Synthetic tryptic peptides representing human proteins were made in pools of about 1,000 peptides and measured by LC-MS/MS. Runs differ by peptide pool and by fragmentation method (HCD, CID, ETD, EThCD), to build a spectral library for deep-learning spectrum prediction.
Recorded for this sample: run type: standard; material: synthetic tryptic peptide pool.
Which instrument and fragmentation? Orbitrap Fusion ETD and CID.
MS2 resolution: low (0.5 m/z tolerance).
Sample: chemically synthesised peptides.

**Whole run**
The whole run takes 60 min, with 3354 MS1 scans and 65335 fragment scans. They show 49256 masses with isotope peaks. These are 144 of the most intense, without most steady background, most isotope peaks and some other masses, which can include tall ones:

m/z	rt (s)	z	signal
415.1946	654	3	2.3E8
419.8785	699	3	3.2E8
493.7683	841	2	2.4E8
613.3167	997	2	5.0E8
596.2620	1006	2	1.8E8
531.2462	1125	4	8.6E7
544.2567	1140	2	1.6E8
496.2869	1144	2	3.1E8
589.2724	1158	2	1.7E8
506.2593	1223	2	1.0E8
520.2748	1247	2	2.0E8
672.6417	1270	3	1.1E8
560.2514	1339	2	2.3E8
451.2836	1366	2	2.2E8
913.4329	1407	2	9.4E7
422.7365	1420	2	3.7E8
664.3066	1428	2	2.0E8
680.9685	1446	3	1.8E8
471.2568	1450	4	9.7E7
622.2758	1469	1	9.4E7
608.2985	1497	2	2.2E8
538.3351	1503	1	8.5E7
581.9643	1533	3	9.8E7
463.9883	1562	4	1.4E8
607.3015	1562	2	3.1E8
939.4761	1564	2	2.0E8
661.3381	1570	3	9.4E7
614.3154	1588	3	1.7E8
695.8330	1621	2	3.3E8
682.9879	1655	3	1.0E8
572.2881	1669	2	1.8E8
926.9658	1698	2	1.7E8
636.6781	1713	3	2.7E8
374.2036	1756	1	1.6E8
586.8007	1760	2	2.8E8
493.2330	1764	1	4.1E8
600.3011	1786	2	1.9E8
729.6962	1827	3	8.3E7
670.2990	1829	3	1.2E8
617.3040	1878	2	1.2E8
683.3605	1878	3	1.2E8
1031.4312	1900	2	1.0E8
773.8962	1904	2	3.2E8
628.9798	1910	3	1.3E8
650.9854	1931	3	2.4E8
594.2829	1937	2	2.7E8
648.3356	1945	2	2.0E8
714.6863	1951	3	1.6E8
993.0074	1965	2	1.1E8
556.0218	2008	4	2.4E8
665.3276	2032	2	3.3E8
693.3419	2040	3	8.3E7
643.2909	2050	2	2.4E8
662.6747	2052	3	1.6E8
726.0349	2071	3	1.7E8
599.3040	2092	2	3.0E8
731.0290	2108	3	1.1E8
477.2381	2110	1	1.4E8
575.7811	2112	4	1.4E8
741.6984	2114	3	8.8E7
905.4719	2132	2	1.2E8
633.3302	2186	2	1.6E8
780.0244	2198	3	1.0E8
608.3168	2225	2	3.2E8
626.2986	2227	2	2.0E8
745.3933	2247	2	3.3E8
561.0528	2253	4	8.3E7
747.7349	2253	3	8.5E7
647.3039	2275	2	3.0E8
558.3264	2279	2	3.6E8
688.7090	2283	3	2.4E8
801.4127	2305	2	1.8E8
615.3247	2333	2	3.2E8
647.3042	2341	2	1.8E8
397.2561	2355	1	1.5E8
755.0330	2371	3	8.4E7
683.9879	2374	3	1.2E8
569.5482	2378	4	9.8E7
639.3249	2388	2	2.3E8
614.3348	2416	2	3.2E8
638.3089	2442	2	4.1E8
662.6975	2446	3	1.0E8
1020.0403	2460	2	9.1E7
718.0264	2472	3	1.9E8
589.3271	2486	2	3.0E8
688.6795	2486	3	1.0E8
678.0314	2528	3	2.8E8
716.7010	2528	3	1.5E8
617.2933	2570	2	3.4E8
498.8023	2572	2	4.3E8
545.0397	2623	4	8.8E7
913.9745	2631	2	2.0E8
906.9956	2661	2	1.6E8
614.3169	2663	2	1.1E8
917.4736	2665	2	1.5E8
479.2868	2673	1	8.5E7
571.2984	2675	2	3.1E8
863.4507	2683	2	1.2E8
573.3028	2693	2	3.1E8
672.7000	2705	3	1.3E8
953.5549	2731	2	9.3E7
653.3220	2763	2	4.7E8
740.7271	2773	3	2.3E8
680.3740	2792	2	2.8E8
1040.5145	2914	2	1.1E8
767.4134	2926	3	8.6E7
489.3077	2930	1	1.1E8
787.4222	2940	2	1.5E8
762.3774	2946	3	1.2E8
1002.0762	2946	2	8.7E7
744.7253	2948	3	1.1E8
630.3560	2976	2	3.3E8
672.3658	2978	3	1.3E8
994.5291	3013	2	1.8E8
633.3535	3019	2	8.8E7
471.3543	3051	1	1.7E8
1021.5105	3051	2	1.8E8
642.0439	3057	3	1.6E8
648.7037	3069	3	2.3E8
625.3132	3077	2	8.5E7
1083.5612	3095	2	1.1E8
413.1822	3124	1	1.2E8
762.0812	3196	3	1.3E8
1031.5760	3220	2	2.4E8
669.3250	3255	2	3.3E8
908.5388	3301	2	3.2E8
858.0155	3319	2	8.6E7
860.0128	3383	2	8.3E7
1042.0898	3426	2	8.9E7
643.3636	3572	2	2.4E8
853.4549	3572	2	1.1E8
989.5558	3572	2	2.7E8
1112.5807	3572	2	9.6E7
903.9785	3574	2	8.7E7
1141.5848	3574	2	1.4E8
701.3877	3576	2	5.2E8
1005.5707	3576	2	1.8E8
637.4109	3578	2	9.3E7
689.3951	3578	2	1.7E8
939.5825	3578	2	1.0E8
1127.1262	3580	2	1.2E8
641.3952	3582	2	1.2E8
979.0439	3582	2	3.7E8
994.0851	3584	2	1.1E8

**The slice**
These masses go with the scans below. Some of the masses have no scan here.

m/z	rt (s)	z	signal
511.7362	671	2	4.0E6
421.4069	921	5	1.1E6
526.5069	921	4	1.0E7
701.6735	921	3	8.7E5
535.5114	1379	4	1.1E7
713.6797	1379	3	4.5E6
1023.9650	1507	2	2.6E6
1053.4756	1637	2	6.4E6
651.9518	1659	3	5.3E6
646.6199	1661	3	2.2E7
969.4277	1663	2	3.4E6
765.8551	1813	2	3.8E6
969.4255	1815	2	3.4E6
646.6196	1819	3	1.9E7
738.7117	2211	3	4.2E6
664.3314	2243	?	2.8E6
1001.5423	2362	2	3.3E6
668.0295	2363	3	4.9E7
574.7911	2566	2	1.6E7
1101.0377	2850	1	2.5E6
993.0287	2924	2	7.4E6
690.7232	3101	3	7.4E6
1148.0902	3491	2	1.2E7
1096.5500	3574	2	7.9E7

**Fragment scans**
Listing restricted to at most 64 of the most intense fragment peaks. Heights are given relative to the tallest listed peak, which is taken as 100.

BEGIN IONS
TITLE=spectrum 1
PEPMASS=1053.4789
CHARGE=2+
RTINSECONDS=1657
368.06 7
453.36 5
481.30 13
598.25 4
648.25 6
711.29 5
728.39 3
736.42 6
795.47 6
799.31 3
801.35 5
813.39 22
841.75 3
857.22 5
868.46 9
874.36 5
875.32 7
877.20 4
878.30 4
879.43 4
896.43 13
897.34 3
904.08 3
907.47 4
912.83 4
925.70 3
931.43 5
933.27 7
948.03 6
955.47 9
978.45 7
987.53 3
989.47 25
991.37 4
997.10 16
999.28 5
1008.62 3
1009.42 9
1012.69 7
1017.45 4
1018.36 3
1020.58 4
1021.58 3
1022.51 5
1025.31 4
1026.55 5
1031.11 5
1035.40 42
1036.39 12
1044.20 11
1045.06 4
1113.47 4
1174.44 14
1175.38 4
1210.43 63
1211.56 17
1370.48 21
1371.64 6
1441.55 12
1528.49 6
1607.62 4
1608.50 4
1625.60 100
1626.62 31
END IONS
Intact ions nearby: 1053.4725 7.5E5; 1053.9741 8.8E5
Possible peptides:
1. LPAAQPSAC(cam)PGTC(cam)FSQEER | confident, 99%
Peaks accounted for:
795.47	y6
955.47	y7
1113.47	y9
1210.43	y10
1370.48	y11
1441.55	y12
1625.60	y14
813.39	y14 2+
912.83	y16 2+
997.10	y18 2+
481.30	b5
736.42	b8
896.43	b9
1607.62	y14-H2O
878.30	b9-H2O
879.43	b9-NH3
453.36	a5
1022.51	a11
868.46	y15-H2O 2+ or a9
1044.20	precursor-H2O 2+
897.34	b9 13C
1211.56	y10 13C
1371.64	y11 13C
1626.62	y14 13C

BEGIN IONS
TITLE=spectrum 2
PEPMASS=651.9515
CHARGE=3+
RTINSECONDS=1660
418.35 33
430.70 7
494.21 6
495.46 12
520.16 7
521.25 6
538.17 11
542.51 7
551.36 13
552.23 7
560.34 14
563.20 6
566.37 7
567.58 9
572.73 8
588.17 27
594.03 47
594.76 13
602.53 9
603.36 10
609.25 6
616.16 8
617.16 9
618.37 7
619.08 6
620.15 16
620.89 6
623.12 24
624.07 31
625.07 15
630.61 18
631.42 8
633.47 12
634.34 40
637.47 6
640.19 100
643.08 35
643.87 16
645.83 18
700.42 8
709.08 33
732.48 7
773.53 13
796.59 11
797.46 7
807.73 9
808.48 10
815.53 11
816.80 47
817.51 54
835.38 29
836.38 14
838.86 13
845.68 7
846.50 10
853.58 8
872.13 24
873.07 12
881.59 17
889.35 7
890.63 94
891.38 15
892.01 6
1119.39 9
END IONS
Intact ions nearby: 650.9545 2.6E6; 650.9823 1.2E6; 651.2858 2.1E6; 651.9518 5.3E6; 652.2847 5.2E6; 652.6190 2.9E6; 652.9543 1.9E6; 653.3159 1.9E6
Possible peptides:
1. SSM(ox)SEVHTDEPEDFISK | confident, 99%
Peaks accounted for:
494.21	y4
835.38	y7
418.35	y7 2+
709.08	y12 2+
773.53	y13 2+
816.80	y14 2+
890.63	y15 2+
594.03	y15 3+
623.12	y16 3+
538.17	b5
1119.39	b10
560.34	b10 2+
520.16	b5-H2O
551.36	b10-H2O 2+
836.38	y7 13C

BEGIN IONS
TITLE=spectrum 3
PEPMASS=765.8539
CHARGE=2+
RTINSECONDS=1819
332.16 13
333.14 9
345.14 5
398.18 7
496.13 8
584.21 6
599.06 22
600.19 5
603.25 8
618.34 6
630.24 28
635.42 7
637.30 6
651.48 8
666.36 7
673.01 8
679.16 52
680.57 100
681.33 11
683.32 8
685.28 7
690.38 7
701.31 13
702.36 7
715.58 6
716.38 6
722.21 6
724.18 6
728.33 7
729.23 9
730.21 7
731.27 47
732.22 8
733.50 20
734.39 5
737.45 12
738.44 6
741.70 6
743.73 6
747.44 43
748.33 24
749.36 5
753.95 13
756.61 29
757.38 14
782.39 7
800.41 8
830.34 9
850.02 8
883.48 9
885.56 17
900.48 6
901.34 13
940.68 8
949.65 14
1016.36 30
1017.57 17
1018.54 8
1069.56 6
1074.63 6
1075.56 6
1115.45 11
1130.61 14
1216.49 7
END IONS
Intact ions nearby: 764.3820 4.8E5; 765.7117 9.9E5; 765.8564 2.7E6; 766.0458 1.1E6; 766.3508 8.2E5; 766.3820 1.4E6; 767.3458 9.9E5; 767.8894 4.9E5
Possible peptides:
1. VAGSTVDAVTWQHC(cam) | confident, 99%
Peaks accounted for:
731.27	y5
830.34	y6
901.34	y7
1016.36	y8
1115.45	y9
1216.49	y10
680.57	y12 2+
716.38	y13 2+
701.31	b8
800.41	b9
398.18	b5-H2O
683.32	b8-H2O
782.39	b9-H2O
883.48	b10-H2O
1069.56	b11-H2O
630.24	y4 or b7
756.61	precursor-H2O 2+
702.36	b8 13C
732.22	y5 13C

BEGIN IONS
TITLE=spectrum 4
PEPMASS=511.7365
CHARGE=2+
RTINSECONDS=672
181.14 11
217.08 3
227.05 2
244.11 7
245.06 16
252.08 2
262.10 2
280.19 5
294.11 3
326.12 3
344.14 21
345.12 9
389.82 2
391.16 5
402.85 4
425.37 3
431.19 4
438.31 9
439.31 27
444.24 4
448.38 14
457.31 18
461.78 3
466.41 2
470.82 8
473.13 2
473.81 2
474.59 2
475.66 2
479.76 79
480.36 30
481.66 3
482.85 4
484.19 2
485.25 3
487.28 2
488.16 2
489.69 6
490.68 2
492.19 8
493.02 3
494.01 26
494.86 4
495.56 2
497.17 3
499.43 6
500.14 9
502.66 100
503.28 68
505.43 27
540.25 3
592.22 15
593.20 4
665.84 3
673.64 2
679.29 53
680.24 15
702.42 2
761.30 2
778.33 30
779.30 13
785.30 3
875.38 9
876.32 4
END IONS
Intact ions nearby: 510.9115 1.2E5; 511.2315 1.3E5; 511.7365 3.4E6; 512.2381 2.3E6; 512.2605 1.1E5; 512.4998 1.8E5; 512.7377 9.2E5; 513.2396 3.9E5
Possible peptides:
1. M(ox)PVSSC(cam)TPK | confident, 99%
Peaks accounted for:
244.11	y2
592.22	y5
679.29	y6
778.33	y7
875.38	y8
438.31	y8 2+
245.06	b2
344.14	b3
431.19	b4
779.30	b7
876.32	b8
487.28	y4-H2O
488.16	y4-NH3
326.12	b3-H2O
500.14	b5-H2O
217.08	a2
502.66	precursor-H2O 2+
593.20	y5 13C
680.24	y6 13C

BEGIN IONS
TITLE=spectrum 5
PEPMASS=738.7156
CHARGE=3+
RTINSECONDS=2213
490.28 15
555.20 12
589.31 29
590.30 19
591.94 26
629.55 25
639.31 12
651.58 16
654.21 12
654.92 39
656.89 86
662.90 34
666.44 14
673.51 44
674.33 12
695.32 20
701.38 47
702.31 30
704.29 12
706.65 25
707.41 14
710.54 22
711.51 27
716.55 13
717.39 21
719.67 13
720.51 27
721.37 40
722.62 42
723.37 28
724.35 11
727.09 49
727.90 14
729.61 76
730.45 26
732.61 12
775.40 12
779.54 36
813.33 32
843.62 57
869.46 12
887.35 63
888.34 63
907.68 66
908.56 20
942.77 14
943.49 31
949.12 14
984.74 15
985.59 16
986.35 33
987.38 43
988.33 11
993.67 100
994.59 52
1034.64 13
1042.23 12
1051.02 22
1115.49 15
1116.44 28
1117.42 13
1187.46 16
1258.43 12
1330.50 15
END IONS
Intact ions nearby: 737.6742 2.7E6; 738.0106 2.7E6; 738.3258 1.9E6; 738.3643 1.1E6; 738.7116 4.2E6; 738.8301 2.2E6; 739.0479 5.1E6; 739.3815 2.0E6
Possible peptides:
1. LDTAQQIVYRNVM(ox)LENYK | confident, 99%
Peaks accounted for:
666.44	y5
813.33	y6
591.94	y9 2+
673.51	y10 2+
722.62	y11 2+
779.54	y12 2+
843.62	y13 2+
907.68	y14 2+
993.67	y16 2+
662.90	y16 3+
1051.02	y17 2+
869.46	b8
1034.64	b17 2+
639.31	b6-H2O
701.38	b12 2+ or y17 3+

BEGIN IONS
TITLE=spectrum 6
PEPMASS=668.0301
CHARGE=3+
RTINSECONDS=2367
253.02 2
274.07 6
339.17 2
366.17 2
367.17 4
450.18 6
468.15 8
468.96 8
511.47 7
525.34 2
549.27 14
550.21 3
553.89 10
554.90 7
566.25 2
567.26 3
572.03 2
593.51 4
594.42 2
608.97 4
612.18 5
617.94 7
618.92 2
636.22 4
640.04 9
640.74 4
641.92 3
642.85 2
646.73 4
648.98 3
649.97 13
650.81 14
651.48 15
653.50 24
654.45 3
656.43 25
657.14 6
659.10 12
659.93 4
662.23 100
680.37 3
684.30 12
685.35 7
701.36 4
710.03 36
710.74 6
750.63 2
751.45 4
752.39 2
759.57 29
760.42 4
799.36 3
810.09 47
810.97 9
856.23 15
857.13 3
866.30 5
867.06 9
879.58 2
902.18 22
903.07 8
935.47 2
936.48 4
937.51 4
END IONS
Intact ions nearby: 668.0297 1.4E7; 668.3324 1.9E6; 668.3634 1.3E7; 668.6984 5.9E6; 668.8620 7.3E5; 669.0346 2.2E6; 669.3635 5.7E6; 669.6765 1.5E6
Possible peptides:
1. QAALTVLAQGLHDPSPEVR | confident, 99%
Peaks accounted for:
274.07	y2
684.30	y6
799.36	y7
936.48	y8
553.89	y10 2+
617.94	y11 2+
653.50	y12 2+
710.03	y13 2+
759.57	y14 2+
810.09	y15 2+
902.18	y17 2+
366.17	b4-H2O
935.47	b10-H2O
650.81	b13-H2O 2+
856.23	b17-H2O 2+
662.23	precursor-H2O 3+
685.35	y6 13C

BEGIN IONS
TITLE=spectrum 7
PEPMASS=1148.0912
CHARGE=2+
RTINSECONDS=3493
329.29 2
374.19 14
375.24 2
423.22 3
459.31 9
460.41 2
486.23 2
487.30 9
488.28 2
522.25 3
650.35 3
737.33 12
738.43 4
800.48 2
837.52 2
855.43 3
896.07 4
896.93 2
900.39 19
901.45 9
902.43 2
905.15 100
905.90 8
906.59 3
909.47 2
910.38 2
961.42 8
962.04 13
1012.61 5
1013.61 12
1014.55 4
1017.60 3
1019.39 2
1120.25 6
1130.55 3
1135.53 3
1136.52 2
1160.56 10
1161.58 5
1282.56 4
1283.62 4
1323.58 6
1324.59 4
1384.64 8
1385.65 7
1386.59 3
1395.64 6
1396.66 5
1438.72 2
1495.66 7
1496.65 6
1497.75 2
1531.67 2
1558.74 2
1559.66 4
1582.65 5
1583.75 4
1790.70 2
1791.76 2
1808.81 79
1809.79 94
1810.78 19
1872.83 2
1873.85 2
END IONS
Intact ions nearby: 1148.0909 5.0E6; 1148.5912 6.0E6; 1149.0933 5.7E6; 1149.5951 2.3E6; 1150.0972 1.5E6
Possible peptides:
1. FLLIPESGDYFIYSQVTFR | confident, 99%
Peaks accounted for:
423.22	y3
522.25	y4
650.35	y5
737.33	y6
900.39	y7
1013.61	y8
1160.56	y9
1323.58	y10
1438.72	y11
1495.66	y12
1582.65	y13
1808.81	y15
905.15	y15 2+
961.42	y16 2+
374.19	b3
487.30	b4
800.48	b7
1135.53	b10
1282.56	b11
1395.64	b12
1558.74	b13
1872.83	b16
1790.70	y15-H2O
1791.76	y15-NH3
459.31	a4
375.24	b3 13C
488.28	b4 13C
738.43	y6 13C
901.45	y7 13C
1014.55	y8 13C
1136.52	b10 13C
1161.58	y9 13C
1283.62	b11 13C
1324.59	y10 13C
1396.66	b12 13C
1496.65	y12 13C
1583.75	y13 13C
1809.79	y15 13C
1873.85	b16 13C

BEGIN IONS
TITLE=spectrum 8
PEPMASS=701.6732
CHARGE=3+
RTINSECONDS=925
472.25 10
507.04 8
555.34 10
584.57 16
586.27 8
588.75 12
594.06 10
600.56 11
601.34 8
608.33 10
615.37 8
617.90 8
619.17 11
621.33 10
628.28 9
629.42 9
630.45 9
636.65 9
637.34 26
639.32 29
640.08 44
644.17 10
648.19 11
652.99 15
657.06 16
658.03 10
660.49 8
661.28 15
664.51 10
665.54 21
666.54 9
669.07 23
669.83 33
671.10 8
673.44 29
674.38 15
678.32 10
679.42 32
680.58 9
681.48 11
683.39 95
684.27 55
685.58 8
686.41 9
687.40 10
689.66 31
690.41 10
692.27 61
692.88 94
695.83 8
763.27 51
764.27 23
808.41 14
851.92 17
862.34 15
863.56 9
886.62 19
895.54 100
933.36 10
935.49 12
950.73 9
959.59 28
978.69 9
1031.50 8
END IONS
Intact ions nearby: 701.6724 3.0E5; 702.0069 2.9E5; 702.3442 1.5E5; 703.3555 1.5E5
Possible peptides:
1. GQKSSYNGLHQC(cam)LSATHSK | confident, 99%
Peaks accounted for:
472.25	y4
1031.50	y9
669.83	y12 2+
808.41	y14 2+
851.92	y15 2+
895.54	y16 2+
959.59	y17 2+
640.08	y17 3+
935.49	b9 or b17 2+
695.83	precursor-H2O 3+

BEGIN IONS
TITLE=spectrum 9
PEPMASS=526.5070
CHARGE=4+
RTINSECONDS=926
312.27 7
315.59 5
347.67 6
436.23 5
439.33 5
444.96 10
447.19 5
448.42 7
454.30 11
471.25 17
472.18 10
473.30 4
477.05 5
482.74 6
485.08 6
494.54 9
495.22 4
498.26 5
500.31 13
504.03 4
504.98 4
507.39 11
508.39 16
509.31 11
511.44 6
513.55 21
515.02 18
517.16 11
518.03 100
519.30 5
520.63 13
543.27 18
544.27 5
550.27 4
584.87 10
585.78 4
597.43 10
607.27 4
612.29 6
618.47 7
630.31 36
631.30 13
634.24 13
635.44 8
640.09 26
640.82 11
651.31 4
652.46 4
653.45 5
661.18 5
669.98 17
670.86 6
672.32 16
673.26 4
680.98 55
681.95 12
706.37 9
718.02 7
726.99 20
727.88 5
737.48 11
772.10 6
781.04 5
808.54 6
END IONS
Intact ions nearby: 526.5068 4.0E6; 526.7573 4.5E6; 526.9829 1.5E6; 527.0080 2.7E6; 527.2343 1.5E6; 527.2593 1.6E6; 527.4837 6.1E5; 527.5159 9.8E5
Possible peptides:
1. GQKSSYNGLHQC(cam)LSATHSK | confident, 99%
Peaks accounted for:
543.27	y5
630.31	y6
584.87	y10 2+
669.98	y12 2+
726.99	y13 2+
651.31	b6
680.98	b12 2+
737.48	b13 2+
471.25	b5-NH3
454.30	y4-H2O or b12 3+
634.24	b6-NH3 or y17-H2O 3+
544.27	y5 13C
631.30	y6 13C

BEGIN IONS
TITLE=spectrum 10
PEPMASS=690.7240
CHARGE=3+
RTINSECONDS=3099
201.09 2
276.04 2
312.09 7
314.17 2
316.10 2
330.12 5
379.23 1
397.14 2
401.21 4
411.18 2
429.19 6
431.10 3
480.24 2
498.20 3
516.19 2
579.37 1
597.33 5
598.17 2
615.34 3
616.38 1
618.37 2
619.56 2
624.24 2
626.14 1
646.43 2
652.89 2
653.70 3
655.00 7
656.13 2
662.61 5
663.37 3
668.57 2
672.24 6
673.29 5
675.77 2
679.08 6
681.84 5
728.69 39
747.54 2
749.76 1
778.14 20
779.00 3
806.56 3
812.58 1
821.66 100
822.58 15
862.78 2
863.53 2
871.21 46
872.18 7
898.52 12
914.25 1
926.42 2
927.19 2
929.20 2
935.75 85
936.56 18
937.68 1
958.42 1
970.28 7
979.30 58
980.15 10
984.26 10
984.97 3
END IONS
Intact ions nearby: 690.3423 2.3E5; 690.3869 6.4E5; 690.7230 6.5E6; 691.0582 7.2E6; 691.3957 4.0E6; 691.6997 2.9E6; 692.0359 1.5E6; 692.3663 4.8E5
Possible peptides:
1. ISEVSVFDAYVLPKLYVK | confident, 99%
Peaks accounted for:
747.54	y6
655.00	y11 2+
728.69	y12 2+
778.14	y13 2+
821.66	y14 2+
871.21	y15 2+
935.75	y16 2+
979.30	y17 2+
330.12	b3
429.19	b4
615.34	b6
662.61	b12 2+
312.09	b3-H2O
498.20	b5-H2O
401.21	a4

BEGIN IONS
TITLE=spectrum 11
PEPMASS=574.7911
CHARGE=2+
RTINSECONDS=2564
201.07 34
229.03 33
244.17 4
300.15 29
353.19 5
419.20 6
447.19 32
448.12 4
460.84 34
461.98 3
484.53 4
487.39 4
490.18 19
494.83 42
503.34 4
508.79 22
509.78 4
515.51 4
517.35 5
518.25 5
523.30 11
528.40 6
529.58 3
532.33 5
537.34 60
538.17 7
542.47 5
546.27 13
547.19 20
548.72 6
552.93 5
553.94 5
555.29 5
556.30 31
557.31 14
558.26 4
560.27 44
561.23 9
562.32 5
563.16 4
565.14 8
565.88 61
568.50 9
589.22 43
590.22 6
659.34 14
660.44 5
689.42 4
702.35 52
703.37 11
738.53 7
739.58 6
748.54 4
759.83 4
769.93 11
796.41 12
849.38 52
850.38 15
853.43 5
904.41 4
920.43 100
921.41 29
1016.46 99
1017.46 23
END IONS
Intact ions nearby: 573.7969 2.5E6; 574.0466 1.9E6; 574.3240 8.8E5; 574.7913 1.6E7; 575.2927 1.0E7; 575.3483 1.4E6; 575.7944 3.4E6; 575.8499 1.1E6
Possible peptides:
1. DIAFIVHGYGG | confident, 99%
Peaks accounted for:
353.19	y4
490.18	y5
589.22	y6
702.35	y7
849.38	y8
920.43	y9
460.84	y9 2+
517.35	y10 2+
229.03	b2
300.15	b3
447.19	b4
560.27	b5
659.34	b6
796.41	b7
853.43	b8
1016.46	b9
508.79	b9 2+
537.34	b10 2+
201.07	a2
419.20	a4
532.33	a5
565.88	precursor-H2O 2+
448.12	b4 13C
561.23	b5 13C
590.22	y6 13C
660.44	b6 13C
703.37	y7 13C
850.38	y8 13C
921.41	y9 13C
1017.46	b9 13C

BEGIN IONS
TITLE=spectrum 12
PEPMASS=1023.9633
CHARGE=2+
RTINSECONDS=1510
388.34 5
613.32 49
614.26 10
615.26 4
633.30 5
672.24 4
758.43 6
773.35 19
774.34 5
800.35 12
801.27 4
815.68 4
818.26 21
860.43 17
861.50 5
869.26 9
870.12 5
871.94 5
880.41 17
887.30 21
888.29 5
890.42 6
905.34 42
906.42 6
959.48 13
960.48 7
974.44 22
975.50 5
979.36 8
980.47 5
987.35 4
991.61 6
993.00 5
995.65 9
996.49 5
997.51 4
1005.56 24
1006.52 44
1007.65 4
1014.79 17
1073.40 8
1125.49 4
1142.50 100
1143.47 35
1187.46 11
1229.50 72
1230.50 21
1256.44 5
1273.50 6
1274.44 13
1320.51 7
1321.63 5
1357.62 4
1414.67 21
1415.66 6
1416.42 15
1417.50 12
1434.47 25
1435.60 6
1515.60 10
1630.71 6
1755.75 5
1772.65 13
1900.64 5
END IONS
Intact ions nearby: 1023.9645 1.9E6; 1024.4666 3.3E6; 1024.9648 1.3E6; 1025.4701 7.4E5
Possible peptides:
1. TWEDTGQSPANSC(cam)PQIQK | confident, 99%
Peaks accounted for:
388.34	y3
613.32	y5
773.35	y6
860.43	y7
974.44	y8
1142.50	y10
1229.50	y11
1357.62	y12
1414.67	y13
1515.60	y14
758.43	y14 2+
1630.71	y15
880.41	y16 2+
633.30	b5
818.26	b7
905.34	b8
1073.40	b10
1187.46	b11
1274.44	b12
1434.47	b13
1772.65	b16
1900.64	b17
1125.49	y10-NH3
672.24	b6-H2O
800.35	b7-H2O
887.30	b8-H2O
1256.44	b12-H2O
1416.42	b13-H2O
1755.75	b16-NH3
1014.79	precursor-H2O 2+
614.26	y5 13C
774.34	y6 13C
861.50	y7 13C
906.42	b8 13C
975.50	y8 13C
1143.47	y10 13C
1230.50	y11 13C
1415.66	y13 13C
1435.60	b13 13C

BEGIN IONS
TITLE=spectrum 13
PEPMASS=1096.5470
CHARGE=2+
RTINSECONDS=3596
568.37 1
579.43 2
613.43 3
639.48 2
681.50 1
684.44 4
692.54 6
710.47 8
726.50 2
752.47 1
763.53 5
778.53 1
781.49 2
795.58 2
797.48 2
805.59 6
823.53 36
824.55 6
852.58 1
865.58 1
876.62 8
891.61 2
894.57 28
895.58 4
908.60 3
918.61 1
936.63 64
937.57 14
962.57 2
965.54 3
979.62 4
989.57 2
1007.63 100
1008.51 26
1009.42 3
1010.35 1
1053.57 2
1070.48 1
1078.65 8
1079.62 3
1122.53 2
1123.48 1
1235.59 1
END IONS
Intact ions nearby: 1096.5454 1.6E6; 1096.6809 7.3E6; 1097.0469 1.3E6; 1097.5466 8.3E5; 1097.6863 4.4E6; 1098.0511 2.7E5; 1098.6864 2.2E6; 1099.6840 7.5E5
Possible peptides:
1. GDTQEAELLILDEFAVLC(cam)R | probable, 85%
Peaks accounted for:
894.57	y7
1053.57	b10-NH3
895.58	y7 13C

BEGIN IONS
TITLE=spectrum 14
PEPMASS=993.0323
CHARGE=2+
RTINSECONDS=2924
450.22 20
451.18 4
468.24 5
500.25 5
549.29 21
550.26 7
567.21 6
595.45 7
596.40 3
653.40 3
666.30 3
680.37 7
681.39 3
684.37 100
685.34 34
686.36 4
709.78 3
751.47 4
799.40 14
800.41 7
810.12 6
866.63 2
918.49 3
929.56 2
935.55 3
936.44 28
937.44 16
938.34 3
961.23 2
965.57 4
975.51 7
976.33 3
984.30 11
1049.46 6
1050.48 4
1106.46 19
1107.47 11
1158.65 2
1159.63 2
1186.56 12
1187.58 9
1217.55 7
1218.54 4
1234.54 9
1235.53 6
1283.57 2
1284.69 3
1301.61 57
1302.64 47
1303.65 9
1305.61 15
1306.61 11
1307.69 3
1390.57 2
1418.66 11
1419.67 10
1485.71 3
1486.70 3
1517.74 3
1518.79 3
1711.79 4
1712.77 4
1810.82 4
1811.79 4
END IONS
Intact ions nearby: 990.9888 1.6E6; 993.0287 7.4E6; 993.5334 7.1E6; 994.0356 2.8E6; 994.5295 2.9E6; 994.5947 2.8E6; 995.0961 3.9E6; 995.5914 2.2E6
Compared with scan 6, the neutral mass is about 17.02 Da lighter. Shared peaks include that scan's y6, y7, y12 2+ and y13 2+.
Possible peptides:
1. (pyro)-QAALTVLAQGLHDPSPEVR | confident, 99%
Peaks accounted for:
500.25	y4
684.37	y6
799.40	y7
1106.46	y10
1234.54	y11
1305.61	y12
653.40	y12 2+
1418.66	y13
709.78	y13 2+
1517.74	y14
866.63	y16 2+
468.24	b5
567.21	b6
680.37	b7
751.47	b8
1186.56	b12
1301.61	b13
1485.71	b15
1711.79	b17
1810.82	b18
666.30	y6-H2O
1217.55	y11-NH3
450.22	b5-H2O
549.29	b6-H2O
918.49	b10-H2O
1283.57	b13-H2O
1284.69	b13-NH3
1158.65	a12
936.44	b10 or y8
681.39	b7 13C
685.34	y6 13C
800.41	y7 13C
1107.47	y10 13C
1187.58	b12 13C
1218.54	y11-NH3 13C
1235.53	y11 13C
1302.64	b13 13C
1306.61	y12 13C
1419.67	y13 13C
1486.70	b15 13C
1518.79	y14 13C
1712.77	b17 13C
1811.79	b18 13C

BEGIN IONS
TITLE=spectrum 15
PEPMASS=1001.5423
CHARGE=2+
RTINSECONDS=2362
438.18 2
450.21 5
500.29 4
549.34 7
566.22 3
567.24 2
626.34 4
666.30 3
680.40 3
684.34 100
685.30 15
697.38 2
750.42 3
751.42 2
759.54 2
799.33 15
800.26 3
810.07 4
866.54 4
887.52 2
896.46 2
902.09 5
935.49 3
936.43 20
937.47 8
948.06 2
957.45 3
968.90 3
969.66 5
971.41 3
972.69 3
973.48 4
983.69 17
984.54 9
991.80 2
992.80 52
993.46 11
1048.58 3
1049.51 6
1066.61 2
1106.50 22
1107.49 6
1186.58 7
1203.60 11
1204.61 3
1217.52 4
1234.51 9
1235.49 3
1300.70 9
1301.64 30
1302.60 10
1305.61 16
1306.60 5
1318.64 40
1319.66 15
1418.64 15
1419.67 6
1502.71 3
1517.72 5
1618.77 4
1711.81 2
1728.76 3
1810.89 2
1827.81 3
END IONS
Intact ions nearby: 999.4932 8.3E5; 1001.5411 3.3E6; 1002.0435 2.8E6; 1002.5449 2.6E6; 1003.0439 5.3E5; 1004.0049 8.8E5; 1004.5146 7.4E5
The same neutral mass as scan 6, in a different charge state and at about the same time. Recurring here: that scan's y6, y7, y8, y14 2+, y15 2+ and y17 2+.
Possible peptides:
1. QAALTVLAQGLHDPSPEVR | confident, 99%
Peaks accounted for:
500.29	y4
684.34	y6
799.33	y7
936.43	y8
1106.50	y10
1234.51	y11
1305.61	y12
1418.64	y13
1517.72	y14
759.54	y14 2+
1618.77	y15
810.07	y15 2+
866.54	y16 2+
902.09	y17 2+
697.38	b7
896.46	b9
1066.61	b11
1203.60	b12
1318.64	b13
1502.71	b15
1728.76	b17
1827.81	b18
666.30	y6-H2O
1217.52	y11-NH3
566.22	b6-H2O
680.40	b7-NH3
750.42	b8-H2O
935.49	b10-H2O
1048.58	b11-H2O
1186.58	b12-NH3
1300.70	b13-H2O
1301.64	b13-NH3
1711.81	b17-NH3
1810.89	b18-NH3
992.80	precursor-H2O 2+
993.46	precursor-NH3 2+
685.30	y6 13C
800.26	y7 13C
1107.49	y10 13C
1204.61	b12 13C
1235.49	y11 13C
1302.60	b13-NH3 13C
1306.60	y12 13C
1319.66	b13 13C
1419.67	y13 13C

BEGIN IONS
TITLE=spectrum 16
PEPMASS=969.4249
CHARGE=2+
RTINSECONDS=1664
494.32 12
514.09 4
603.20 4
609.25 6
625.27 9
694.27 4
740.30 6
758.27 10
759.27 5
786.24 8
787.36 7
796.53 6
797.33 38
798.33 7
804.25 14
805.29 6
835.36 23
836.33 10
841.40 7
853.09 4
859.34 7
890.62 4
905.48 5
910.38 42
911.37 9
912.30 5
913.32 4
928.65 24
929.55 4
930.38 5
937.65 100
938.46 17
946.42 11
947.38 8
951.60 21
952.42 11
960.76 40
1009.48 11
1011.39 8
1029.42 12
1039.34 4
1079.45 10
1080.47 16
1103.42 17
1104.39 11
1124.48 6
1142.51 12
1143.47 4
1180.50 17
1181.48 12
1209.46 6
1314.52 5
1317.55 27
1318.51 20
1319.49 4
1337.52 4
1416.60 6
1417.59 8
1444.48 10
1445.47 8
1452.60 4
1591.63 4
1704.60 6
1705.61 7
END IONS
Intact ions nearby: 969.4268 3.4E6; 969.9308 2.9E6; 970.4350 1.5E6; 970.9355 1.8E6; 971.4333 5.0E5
Compared with scan 2, the neutral mass is about 16.00 Da lighter. The peaks in common include that scan's y4 and y7. Shifted by that mass: that scan's b10 to 1103.42.
Possible peptides:
1. SSMSEVHTDEPEDFISK | confident, 99%
Peaks accounted for:
494.32	y4
609.25	y5
835.36	y7
1079.45	y9
1180.50	y10
1317.55	y11
1416.60	y12
758.27	b7
859.34	b8
1103.42	b10
1444.48	b13
1591.63	b14
1704.60	b15
946.42	y8-H2O
603.20	b6-H2O
740.30	b7-H2O
841.40	b8-H2O
960.76	precursor-H2O 2+
759.27	b7 13C
836.33	y7 13C
1104.39	b10 13C
1181.48	y10 13C
1318.51	y11 13C
1445.47	b13 13C
1705.61	b15 13C

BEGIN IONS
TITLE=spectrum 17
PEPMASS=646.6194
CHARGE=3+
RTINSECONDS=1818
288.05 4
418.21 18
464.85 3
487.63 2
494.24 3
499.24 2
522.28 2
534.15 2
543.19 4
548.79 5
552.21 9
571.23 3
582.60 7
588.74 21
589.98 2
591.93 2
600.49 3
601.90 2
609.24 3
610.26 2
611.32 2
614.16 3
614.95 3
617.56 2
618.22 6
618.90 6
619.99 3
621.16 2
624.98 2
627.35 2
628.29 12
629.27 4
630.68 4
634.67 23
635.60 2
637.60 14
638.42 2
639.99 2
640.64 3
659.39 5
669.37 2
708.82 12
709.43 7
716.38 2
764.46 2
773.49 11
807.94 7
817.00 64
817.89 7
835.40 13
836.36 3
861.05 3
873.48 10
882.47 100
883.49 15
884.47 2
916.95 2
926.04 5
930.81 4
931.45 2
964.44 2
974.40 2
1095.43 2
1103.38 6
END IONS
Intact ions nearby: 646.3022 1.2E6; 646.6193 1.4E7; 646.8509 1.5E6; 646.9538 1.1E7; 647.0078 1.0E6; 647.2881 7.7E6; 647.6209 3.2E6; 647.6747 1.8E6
Same neutral mass as scan 16, in a different charge state, but 3 min later. The peaks in common include scan 16's b10, y5 and y7.
Possible peptides:
1. SSMSEVHTDEPEDFISK | confident, 99%
Peaks accounted for:
609.24	y5
835.40	y7
418.21	y7 2+
964.44	y8
659.39	y11 2+
708.82	y12 2+
773.49	y13 2+
817.00	y14 2+
882.47	y15 2+
588.74	y15 3+
926.04	y16 2+
522.28	b5
974.40	b9
1103.38	b10
552.21	b10 2+
873.48	y15-H2O 2+
836.36	y7 13C

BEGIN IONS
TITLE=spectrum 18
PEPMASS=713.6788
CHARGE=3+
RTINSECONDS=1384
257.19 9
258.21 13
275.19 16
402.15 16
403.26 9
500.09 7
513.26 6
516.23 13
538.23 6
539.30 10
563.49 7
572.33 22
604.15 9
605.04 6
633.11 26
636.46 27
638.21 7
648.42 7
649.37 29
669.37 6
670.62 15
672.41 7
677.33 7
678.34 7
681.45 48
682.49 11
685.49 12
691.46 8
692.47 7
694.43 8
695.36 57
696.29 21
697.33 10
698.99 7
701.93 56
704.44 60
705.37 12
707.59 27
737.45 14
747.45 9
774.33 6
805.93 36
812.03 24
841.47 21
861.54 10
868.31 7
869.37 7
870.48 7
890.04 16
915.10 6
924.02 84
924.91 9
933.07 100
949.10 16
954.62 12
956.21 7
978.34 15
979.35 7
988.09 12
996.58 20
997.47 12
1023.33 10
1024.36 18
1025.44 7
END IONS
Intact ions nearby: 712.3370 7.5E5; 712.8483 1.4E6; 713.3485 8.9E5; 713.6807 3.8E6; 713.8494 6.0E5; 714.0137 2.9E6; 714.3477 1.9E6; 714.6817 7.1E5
Possible peptides:
1. ELSQAHSDGAPLWNSRDQK | confident, 99%
Peaks accounted for:
275.19	y2
747.45	y6
572.33	y9 2+
636.46	y11 2+
737.45	y13 2+
805.93	y14 2+
841.47	y15 2+
949.10	y17 2+
868.31	b8
933.07	b17 2+
978.34	b10-H2O
924.02	b17-H2O 2+
988.09	b18-H2O 2+
638.21	a6
604.15	y16 3+ or b12 2+
633.11	y5 or y17 3+

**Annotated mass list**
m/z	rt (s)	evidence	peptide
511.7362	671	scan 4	M(ox)PVSSC(cam)TPK
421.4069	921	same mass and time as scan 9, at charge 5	GQKSSYNGLHQC(cam)LSATHSK
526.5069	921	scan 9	GQKSSYNGLHQC(cam)LSATHSK
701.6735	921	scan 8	GQKSSYNGLHQC(cam)LSATHSK
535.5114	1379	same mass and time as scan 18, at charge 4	ELSQAHSDGAPLWNSRDQK
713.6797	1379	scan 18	ELSQAHSDGAPLWNSRDQK
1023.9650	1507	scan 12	TWEDTGQSPANSC(cam)PQIQK
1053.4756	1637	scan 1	LPAAQPSAC(cam)PGTC(cam)FSQEER
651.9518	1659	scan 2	SSM(ox)SEVHTDEPEDFISK
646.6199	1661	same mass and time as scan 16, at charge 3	SSMSEVHTDEPEDFISK
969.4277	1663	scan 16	SSMSEVHTDEPEDFISK
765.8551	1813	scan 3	VAGSTVDAVTWQHC(cam)
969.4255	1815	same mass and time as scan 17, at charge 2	SSMSEVHTDEPEDFISK
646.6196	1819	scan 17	SSMSEVHTDEPEDFISK
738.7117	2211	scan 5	LDTAQQIVYRNVM(ox)LENYK
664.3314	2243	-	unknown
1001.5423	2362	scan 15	QAALTVLAQGLHDPSPEVR
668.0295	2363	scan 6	QAALTVLAQGLHDPSPEVR
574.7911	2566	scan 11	DIAFIVHGYGG
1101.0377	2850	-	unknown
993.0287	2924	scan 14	(pyro)-QAALTVLAQGLHDPSPEVR
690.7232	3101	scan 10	ISEVSVFDAYVLPKLYVK
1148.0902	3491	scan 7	FLLIPESGDYFIYSQVTFR
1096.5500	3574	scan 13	GDTQEAELLILDEFAVLC(cam)R